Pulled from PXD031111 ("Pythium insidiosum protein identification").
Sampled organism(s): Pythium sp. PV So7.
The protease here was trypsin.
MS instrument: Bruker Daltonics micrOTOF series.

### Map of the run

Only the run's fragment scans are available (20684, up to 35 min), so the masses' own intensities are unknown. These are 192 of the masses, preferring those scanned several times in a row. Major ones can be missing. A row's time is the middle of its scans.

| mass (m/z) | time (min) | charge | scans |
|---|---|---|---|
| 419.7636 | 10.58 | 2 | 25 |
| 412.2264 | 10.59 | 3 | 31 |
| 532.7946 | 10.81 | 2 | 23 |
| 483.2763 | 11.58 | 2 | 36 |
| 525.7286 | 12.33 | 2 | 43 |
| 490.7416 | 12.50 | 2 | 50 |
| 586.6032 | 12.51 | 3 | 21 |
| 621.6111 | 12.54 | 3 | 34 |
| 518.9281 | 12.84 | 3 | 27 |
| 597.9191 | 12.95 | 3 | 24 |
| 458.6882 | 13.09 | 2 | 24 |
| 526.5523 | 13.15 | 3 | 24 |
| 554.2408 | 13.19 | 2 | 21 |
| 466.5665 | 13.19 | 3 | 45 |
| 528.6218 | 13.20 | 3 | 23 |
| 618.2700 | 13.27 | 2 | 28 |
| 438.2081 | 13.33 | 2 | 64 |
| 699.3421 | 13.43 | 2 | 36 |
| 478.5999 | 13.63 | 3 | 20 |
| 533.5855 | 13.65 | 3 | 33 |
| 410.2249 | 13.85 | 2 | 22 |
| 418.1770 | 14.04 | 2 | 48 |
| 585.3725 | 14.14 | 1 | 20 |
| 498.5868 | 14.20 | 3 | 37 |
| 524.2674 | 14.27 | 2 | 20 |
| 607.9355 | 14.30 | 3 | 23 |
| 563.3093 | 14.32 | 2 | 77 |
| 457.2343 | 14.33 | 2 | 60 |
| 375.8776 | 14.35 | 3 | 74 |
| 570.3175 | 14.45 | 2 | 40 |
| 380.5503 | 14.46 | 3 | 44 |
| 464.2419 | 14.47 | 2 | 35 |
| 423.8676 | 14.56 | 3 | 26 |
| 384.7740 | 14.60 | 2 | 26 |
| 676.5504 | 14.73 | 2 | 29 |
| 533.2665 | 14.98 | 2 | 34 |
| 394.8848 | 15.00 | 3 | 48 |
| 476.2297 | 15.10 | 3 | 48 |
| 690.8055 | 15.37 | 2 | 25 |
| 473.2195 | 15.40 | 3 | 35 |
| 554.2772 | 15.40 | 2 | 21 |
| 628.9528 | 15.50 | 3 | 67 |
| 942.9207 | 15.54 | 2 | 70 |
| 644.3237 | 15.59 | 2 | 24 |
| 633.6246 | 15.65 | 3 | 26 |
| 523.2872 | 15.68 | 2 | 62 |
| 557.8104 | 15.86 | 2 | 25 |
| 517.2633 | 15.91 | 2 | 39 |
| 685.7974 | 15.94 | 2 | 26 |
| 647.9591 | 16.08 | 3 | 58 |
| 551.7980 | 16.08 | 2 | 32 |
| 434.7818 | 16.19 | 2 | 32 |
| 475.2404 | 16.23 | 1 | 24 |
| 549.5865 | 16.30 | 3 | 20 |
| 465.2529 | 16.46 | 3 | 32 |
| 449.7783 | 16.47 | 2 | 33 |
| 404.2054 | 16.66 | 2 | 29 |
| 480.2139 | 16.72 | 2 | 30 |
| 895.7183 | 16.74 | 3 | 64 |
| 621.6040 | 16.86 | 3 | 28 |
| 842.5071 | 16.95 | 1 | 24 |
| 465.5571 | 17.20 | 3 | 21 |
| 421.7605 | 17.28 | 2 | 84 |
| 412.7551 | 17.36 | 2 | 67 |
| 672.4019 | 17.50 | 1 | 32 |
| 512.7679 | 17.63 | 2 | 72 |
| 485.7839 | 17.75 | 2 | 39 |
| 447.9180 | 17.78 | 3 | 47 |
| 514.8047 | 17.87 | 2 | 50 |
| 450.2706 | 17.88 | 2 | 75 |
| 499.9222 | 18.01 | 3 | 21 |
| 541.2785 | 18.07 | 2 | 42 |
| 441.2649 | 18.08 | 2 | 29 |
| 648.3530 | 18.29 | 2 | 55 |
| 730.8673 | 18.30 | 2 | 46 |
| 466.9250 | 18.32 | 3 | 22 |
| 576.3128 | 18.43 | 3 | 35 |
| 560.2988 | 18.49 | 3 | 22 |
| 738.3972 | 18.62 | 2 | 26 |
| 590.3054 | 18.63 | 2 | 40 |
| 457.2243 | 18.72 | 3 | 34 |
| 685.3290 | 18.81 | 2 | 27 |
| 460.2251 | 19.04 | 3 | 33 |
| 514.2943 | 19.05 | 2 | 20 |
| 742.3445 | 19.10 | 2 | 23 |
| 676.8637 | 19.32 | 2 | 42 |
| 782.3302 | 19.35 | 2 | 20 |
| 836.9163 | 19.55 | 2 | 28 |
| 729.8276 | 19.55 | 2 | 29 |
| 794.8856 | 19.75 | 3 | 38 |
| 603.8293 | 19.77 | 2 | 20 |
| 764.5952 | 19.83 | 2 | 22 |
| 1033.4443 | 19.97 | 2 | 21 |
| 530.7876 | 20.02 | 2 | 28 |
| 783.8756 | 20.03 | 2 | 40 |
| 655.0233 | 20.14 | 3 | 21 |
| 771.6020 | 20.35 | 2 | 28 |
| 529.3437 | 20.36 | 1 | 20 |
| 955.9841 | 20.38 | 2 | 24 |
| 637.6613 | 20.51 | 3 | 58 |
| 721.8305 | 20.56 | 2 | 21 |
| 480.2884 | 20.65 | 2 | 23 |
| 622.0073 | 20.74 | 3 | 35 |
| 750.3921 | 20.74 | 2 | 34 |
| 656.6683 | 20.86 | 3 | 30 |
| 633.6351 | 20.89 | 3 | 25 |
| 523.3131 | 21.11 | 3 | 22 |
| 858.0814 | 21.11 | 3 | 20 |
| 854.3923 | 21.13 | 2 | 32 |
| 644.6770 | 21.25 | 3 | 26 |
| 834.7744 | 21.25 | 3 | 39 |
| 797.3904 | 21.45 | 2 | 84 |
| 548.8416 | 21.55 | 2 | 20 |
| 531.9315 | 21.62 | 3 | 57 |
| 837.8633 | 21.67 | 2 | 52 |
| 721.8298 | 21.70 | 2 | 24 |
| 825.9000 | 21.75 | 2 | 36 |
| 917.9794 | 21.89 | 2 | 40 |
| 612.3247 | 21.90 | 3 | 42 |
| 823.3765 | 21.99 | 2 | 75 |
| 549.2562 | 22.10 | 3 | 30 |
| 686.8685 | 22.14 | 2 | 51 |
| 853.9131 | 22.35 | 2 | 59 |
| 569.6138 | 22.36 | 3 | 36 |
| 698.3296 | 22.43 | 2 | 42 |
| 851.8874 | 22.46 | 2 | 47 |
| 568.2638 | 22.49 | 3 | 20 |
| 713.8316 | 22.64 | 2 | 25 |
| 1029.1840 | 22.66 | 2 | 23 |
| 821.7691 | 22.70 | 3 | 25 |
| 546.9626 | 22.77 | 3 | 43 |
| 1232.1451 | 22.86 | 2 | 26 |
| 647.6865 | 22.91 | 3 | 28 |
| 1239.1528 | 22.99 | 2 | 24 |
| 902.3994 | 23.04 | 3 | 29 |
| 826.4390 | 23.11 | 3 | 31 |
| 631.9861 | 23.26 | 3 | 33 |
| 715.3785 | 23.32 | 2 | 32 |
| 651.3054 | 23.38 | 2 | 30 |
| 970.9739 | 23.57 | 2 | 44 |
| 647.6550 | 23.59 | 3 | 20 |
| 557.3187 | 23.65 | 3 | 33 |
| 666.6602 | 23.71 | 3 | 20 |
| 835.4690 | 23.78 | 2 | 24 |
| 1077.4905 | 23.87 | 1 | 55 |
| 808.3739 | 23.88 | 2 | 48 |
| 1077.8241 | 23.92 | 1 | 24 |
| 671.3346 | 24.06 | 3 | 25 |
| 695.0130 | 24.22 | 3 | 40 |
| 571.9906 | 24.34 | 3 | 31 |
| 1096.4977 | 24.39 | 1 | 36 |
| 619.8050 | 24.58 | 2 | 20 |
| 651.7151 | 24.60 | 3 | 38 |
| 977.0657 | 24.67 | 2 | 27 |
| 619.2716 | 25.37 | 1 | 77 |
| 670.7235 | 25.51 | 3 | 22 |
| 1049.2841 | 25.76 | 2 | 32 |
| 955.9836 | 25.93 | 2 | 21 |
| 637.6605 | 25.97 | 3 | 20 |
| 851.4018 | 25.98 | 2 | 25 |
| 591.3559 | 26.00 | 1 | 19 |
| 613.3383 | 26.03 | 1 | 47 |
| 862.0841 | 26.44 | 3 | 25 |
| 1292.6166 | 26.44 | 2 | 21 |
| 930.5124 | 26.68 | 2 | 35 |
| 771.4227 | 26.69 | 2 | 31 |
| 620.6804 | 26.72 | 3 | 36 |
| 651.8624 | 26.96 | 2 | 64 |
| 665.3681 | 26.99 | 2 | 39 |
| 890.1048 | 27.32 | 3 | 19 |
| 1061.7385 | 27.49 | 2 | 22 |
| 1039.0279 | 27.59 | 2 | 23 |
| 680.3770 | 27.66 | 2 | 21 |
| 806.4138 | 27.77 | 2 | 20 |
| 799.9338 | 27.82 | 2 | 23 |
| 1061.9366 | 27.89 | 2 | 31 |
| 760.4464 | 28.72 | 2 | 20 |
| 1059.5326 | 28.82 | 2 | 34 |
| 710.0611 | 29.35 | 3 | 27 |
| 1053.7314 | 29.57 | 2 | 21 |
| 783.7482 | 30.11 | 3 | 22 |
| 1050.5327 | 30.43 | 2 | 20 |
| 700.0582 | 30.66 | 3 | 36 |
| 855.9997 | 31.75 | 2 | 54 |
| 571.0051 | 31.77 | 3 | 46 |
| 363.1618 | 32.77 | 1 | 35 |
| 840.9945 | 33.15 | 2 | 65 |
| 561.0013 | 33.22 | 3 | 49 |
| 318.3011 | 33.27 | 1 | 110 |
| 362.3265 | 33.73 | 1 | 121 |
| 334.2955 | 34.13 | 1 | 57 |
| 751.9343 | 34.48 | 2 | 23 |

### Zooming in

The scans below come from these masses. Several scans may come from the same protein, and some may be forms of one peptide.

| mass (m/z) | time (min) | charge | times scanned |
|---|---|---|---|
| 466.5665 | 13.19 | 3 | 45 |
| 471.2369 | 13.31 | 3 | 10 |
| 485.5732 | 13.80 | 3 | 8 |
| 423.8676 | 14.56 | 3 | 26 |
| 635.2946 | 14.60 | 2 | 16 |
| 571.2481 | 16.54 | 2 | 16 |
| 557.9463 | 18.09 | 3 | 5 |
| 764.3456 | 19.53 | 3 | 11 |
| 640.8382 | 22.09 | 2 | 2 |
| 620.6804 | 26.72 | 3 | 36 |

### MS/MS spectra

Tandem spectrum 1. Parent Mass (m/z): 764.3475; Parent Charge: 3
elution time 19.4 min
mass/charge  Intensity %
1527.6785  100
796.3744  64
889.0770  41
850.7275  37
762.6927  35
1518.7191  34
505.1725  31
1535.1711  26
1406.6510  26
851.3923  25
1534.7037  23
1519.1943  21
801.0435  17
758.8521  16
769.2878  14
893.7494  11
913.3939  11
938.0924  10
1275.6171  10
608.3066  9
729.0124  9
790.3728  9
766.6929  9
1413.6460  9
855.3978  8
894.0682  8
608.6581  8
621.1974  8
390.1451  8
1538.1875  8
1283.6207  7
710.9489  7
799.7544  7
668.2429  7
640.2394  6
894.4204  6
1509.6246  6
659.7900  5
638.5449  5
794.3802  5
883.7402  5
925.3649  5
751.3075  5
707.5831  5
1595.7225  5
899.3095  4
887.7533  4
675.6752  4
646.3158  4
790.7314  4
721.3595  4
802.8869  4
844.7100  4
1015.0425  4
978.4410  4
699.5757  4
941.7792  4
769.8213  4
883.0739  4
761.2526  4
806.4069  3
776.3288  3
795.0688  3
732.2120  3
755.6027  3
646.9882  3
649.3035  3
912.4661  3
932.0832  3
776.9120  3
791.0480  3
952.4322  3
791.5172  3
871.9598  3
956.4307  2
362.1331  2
Labelled peaks: no ion series assigned
Assignment: unassigned

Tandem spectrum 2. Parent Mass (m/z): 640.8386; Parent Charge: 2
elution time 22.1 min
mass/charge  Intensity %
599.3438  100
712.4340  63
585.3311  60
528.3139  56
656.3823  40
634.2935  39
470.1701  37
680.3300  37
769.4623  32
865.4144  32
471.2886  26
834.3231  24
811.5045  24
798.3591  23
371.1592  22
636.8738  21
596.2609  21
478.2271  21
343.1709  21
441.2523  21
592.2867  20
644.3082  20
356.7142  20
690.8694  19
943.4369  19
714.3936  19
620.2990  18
Labelled peaks:
356.7142 y7^2
470.1701 b4
471.2886 y4
528.3139 y5
599.3438 y6
712.4340 y7
811.5045 y8
Assignment: PPDC[+57.0215]VIAGLNPK, probability 85%
From: Elicitin (P43SY_003511, A0AAD5LSZ2, Pythium insidiosum)

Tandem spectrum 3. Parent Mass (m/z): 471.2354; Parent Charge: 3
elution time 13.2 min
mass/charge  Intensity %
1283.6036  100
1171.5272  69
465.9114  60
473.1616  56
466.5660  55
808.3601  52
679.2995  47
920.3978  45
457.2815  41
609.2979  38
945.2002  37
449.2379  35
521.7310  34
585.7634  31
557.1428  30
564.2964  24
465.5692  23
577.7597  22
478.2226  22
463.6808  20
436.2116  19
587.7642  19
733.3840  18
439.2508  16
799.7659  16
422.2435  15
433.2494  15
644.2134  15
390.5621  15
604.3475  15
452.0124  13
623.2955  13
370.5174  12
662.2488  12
Labelled peaks: no ion series assigned
Assignment: no peptide assigned

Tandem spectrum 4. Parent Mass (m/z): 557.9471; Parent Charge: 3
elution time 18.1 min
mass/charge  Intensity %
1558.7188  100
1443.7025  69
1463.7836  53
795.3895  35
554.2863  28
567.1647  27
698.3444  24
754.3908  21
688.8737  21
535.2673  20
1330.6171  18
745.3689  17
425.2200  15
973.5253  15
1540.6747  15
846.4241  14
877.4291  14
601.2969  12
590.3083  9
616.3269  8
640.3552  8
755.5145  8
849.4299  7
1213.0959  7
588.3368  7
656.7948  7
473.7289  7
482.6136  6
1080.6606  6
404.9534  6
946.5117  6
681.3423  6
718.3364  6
Labelled peaks:
535.2673 y5
601.2969 y10^2
656.7948 y11-H2O^2
698.3444 y6
795.3895 y7
877.4291 b7
1330.6171 y11
1443.7025 y12
1558.7188 y13
Assignment: IDLEKDYPYTAESK, probability 99%
From: Cysteine protease family C01A (P43SY_009556, A0AAD5LMG5, Pythium insidiosum)

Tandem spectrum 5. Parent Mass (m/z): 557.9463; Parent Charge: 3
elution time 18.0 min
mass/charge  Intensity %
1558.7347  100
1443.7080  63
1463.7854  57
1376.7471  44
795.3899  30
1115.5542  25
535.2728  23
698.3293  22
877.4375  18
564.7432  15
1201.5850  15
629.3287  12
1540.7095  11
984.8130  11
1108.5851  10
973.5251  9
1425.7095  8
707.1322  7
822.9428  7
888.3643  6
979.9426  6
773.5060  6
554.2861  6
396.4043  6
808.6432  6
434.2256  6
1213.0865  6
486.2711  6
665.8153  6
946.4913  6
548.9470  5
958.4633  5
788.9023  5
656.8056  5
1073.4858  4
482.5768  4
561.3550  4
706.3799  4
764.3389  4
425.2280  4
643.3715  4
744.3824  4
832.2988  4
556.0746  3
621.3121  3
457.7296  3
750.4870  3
The same precursor as scan 4 and at about the same time. The peaks in common include scan 4's b7, y5, y6, y7, y12 and y13.
Labelled peaks:
434.2256 y4
535.2728 y5
656.8056 y11-H2O^2
665.8153 y11^2
698.3293 y6
795.3899 y7
877.4375 b7
958.4633 y8
1073.4858 y9
1201.5850 y10
1425.7095 y12-H2O
1443.7080 y12
1540.7095 y13-H2O
1558.7347 y13
Assignment: IDLEKDYPYTAESK, probability 99%
From: Cysteine protease family C01A (P43SY_009556, A0AAD5LMG5, Pythium insidiosum)

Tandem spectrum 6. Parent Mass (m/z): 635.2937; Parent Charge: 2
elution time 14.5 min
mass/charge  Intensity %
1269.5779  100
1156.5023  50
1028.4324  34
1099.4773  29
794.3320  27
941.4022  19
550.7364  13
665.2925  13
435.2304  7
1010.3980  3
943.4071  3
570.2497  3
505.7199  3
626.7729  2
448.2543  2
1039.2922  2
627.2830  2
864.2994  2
Labelled peaks:
435.2304 y3
505.7199 y8-H2O^2
626.7729 precursor-NH3^2
665.2925 y5
794.3320 y6
941.4022 y7
1028.4324 y8
1099.4773 y9
1156.5023 y10
1269.5779 precursor
Assignment: LGASFEDDC[+57.0215]KK, probability 99%
From: Elicitin (P43SY_003511, A0AAD5LSZ2, Pythium insidiosum)

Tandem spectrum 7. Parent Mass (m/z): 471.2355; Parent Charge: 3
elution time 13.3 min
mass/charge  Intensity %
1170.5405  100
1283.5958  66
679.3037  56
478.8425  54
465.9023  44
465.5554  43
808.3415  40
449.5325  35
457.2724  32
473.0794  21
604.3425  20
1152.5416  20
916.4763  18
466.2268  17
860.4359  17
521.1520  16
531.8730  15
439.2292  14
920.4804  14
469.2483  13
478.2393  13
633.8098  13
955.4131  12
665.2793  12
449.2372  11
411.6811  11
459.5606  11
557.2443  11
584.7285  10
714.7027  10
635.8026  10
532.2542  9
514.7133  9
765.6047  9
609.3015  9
Labelled peaks: no ion series assigned
Assignment: none found

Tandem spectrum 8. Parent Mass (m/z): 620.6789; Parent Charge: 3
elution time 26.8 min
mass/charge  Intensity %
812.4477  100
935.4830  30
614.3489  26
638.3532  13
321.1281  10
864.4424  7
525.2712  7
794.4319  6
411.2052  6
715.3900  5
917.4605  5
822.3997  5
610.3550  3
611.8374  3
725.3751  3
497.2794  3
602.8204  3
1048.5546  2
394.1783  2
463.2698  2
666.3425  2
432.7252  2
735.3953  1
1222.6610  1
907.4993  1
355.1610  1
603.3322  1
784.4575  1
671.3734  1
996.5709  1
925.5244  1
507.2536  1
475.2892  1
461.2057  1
Labelled peaks: no ion series assigned
Assignment: unknown

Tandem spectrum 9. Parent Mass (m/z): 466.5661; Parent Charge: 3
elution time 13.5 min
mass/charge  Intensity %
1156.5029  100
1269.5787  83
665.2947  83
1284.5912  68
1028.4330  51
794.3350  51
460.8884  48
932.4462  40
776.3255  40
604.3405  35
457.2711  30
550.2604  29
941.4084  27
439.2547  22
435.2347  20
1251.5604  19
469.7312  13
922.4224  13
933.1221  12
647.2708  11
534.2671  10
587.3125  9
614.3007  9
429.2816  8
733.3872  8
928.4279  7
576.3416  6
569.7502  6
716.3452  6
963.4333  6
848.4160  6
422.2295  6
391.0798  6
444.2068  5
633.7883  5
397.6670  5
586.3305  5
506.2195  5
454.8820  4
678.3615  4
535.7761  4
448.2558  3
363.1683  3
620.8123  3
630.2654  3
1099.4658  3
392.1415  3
Relative to scan 6, this peptide measures about 128.10 Da heavier. Recurring here: that scan's y3, y5, y6, y7, y8, y9 and y10.
Labelled peaks:
392.1415 internal FED
397.6670 y6^2
429.2816 a5
435.2347 y3
457.2711 b5
460.8884 precursor-NH3^3
550.2604 y4
569.7502 y10-H2O^2
586.3305 b6-H2O
587.3125 b6-NH3
604.3405 b6
647.2708 y5-H2O
665.2947 y5
733.3872 b7
776.3255 y6-H2O
794.3350 y6
848.4160 b8
941.4084 y7
963.4333 b9
1028.4330 y8
1099.4658 y9
1156.5029 y10
1251.5604 b11
1269.5787 y11
Assignment: KLGASFEDDC[+57.0215]KK, probability 99%
From: Elicitin (P43SY_003511, A0AAD5LSZ2, Pythium insidiosum)

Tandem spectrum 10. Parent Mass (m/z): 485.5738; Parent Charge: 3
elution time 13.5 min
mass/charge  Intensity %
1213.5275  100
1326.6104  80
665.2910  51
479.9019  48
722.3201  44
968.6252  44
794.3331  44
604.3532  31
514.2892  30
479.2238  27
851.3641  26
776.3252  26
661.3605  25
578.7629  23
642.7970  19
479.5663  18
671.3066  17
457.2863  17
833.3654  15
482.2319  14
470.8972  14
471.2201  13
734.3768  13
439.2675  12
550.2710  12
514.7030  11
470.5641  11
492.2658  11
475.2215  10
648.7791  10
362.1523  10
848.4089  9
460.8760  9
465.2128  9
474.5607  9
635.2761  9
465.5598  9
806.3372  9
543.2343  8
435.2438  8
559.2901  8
Against scan 9, this peptide measures about 57.02 Da heavier. Recurring here: scan 9's b6, y3 and y4. Moved by the same mass: scan 9's y5 to 722.3201, y6 to 851.3641, y10 to 1213.5275, y11 to 1326.6104.
Labelled peaks:
435.2438 y3
439.2675 b5-H2O
457.2863 b5
479.5663 precursor-H2O^3
479.9019 precursor-NH3^3
543.2343 y8^2
550.2710 y4
604.3532 b6
722.3201 y5
851.3641 y6
1213.5275 y10
1326.6104 y11
Assignment: KLGASFED[+57.0215]DC[+57.0215]KK, probability 55%; or KLGASFE[+57.0215]DDC[+57.0215]KK, probability 20%
From: Elicitin (P43SY_003511, A0AAD5LSZ2, Pythium insidiosum), if the peptide is right

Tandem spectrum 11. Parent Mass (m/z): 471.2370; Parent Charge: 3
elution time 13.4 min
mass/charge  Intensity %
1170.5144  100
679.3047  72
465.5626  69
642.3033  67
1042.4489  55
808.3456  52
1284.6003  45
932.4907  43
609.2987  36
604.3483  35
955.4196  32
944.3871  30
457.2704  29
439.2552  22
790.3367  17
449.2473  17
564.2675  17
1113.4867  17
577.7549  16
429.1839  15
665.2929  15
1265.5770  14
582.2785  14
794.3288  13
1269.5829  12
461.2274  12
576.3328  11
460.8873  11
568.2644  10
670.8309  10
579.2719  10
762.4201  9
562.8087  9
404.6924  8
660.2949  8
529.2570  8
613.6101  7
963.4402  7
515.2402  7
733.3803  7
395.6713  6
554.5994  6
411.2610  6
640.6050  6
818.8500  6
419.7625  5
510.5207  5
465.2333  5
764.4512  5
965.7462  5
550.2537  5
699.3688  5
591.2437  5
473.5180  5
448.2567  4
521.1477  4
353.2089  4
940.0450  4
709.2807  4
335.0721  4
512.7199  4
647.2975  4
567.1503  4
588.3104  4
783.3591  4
Relative to scan 9, this peptide measures about 14.01 Da heavier. The peaks in common include that scan's b5, b6, b7 and b9. Moved by the same mass: that scan's b11 to 1265.5770, y3 to 449.2473, y5 to 679.3047, y6 to 808.3456, y7 to 955.4196.
Labelled peaks:
395.6713 y6-H2O^2
449.2473 y3
457.2704 b5
465.2333 precursor-H2O^3
465.5626 precursor-NH3^3
512.7199 y8-H2O^2
604.3483 b6
642.3033 y11^2
679.3047 y5
733.3803 b7
790.3367 y6-H2O
808.3456 y6
955.4196 y7
963.4402 b9
1042.4489 y8
1113.4867 y9
1170.5144 y10
1265.5770 b11
Assignment: KLGASFEDDC[+57.0215]K[+14.0157]K, probability 70%; or KLGASFEDDC[+57.0215]KK[+14.0157], probability 10%; or KLGASFED[+14.0157]DC[+57.0215]KK, probability 5%
From: Elicitin (P43SY_003511, A0AAD5LSZ2, Pythium insidiosum)

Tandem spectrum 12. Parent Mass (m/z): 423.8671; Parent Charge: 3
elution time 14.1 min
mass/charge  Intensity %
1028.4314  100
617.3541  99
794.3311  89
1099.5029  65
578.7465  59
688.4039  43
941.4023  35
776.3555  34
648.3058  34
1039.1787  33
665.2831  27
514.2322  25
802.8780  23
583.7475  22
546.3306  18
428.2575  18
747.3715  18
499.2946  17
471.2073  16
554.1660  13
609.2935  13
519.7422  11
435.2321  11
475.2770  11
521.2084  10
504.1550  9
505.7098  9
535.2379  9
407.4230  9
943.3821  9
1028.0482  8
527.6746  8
Same neutral mass as scan 6, in a different charge state and at about the same time. Shared peaks include that scan's y3, y5, y6, y7 and y8.
Labelled peaks:
435.2321 y3
471.2073 y7^2
505.7098 y8-H2O^2
578.7465 y10^2
665.2831 y5
794.3311 y6
941.4023 y7
1028.4314 y8
Assignment: LGASFEDDC[+57.0215]KK, probability 99%
From: Elicitin (P43SY_003511, A0AAD5LSZ2, Pythium insidiosum)

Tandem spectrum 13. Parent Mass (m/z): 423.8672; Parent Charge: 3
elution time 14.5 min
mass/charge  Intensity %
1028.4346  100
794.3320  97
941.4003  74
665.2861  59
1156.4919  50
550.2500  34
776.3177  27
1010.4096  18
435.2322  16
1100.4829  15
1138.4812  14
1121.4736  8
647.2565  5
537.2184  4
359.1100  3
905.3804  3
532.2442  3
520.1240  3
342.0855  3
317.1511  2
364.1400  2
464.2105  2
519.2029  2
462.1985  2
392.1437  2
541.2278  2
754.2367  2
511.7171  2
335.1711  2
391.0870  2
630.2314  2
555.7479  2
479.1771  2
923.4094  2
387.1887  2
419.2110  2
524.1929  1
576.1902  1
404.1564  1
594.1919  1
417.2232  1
The same precursor as scan 12 and at about the same time. The peaks in common include that scan's y3, y5, y6, y7 and y8.
Labelled peaks:
392.1437 internal FED
404.1564 internal DC[+57.0215]K
417.2232 y3-H2O
435.2322 y3
462.1985 y7-H2O^2
479.1771 internal SFED
532.2442 y4-H2O
541.2278 y9-H2O^2
665.2861 y5
776.3177 y6-H2O
794.3320 y6
941.4003 y7
1010.4096 y8-H2O
1028.4346 y8
1138.4812 y10-H2O
1156.4919 y10
Assignment: LGASFEDDC[+57.0215]KK, probability 99%
From: Elicitin (P43SY_003511, A0AAD5LSZ2, Pythium insidiosum)

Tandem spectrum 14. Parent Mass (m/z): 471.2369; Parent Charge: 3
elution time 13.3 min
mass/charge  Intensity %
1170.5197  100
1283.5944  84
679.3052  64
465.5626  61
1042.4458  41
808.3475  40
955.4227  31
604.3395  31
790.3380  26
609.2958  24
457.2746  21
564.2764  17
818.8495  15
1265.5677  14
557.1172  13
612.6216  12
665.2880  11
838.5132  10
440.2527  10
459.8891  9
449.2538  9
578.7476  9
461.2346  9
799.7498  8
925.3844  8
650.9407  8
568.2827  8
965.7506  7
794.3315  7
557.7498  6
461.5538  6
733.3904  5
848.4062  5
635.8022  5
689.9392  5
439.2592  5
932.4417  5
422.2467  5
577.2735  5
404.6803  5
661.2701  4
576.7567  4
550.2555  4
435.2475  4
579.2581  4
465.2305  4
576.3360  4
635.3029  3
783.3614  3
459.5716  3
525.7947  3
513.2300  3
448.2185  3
Relative to scan 9, the neutral mass is about 14.01 Da heavier. Recurring here: scan 9's b5, b6, b7 and b8. Shifted by that mass: scan 9's b11 to 1265.5677, y3 to 449.2538, y4 to 564.2764, y5 to 679.3052, y6 to 808.3475.
Labelled peaks:
404.6803 y6^2
439.2592 b5-H2O
440.2527 b5-NH3
449.2538 y3
457.2746 b5
465.2305 precursor-H2O^3
465.5626 precursor-NH3^3
564.2764 y4
576.7567 y10-H2O^2
604.3395 b6
679.3052 y5
733.3904 b7
790.3380 y6-H2O
808.3475 y6
848.4062 b8
955.4227 y7
1042.4458 y8
1170.5197 y10
1265.5677 b11
1283.5944 y11
Assignment: KLGASFEDDC[+57.0215]K[+14.0157]K, probability 75%; or KLGASFEDDC[+57.0215]KK[+14.0157], probability 5%; or KLGASFEDD[+14.0157]C[+57.0215]KK, probability 5%
From: Elicitin (P43SY_003511, A0AAD5LSZ2, Pythium insidiosum)

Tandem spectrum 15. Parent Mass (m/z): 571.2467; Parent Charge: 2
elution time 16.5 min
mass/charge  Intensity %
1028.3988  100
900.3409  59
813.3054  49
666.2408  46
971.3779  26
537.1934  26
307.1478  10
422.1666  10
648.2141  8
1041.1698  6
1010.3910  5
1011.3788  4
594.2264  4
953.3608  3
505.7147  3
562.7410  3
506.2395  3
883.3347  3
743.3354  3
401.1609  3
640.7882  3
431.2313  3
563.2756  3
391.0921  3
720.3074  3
Against scan 6, the neutral mass is about 128.09 Da lighter. Moved by the same mass: scan 6's y5 to 537.1934 (y4 here), y6 to 666.2408 (y5 here), y7 to 813.3054 (y6 here), y8 to 900.3409 (y7 here), y9 to 971.3779 (y8 here).
Labelled peaks:
307.1478 y2
391.0921 internal DDC[+57.0215]
422.1666 y3
537.1934 y4
562.7410 precursor-NH3^2
666.2408 y5
720.3074 b7
813.3054 y6
900.3409 y7
953.3608 y8-H2O
971.3779 y8
1010.3910 y9-H2O
1011.3788 y9-NH3
1028.3988 y9
Assignment: LGASFEDDC[+57.0215]K, probability 99%
From: Elicitin (P43SY_003511, A0AAD5LSZ2, Pythium insidiosum)

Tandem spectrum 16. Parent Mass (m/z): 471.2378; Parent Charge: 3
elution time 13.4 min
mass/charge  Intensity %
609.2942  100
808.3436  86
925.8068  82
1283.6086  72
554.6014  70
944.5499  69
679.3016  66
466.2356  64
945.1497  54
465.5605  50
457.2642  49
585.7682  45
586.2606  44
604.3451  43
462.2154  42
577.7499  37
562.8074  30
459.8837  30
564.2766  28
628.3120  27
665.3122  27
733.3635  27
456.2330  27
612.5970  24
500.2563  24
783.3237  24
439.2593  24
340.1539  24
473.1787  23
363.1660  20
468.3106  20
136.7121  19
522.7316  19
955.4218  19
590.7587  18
Labelled peaks: no ion series assigned
Assignment: not identified

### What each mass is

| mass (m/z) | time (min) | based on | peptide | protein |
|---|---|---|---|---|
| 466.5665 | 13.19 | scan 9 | KLGASFEDDC[+57.0215]KK | Elicitin (A0AAD5LSZ2) |
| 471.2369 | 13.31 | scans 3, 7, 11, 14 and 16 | KLGASFEDDC[+57.0215]K[+14.0157]K (site uncertain) | Elicitin (A0AAD5LSZ2) |
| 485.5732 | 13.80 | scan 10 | KLGASFED[+57.0215]DC[+57.0215]KK (uncertain) | Elicitin (A0AAD5LSZ2), if the peptide is right |
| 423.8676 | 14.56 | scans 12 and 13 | LGASFEDDC[+57.0215]KK | Elicitin (A0AAD5LSZ2) |
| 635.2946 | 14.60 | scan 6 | LGASFEDDC[+57.0215]KK | Elicitin (A0AAD5LSZ2) |
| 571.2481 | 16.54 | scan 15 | LGASFEDDC[+57.0215]K | Elicitin (A0AAD5LSZ2) |
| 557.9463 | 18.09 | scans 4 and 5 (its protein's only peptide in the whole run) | IDLEKDYPYTAESK | Cysteine protease family C01A (A0AAD5LMG5) (rests on one peptide) |
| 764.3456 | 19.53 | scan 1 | unknown | - |
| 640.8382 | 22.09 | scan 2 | PPDC[+57.0215]VIAGLNPK | Elicitin (A0AAD5LSZ2) |
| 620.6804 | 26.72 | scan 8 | unknown | - |

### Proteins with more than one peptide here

- Scans 2, 6, 9, 11, 12, 13, 14 and 15: 4 peptides of Elicitin (P43SY_003511, A0AAD5LSZ2, Pythium insidiosum). These scans cover residues 85-108 of its 162 residues. Scan 10 may belong here too.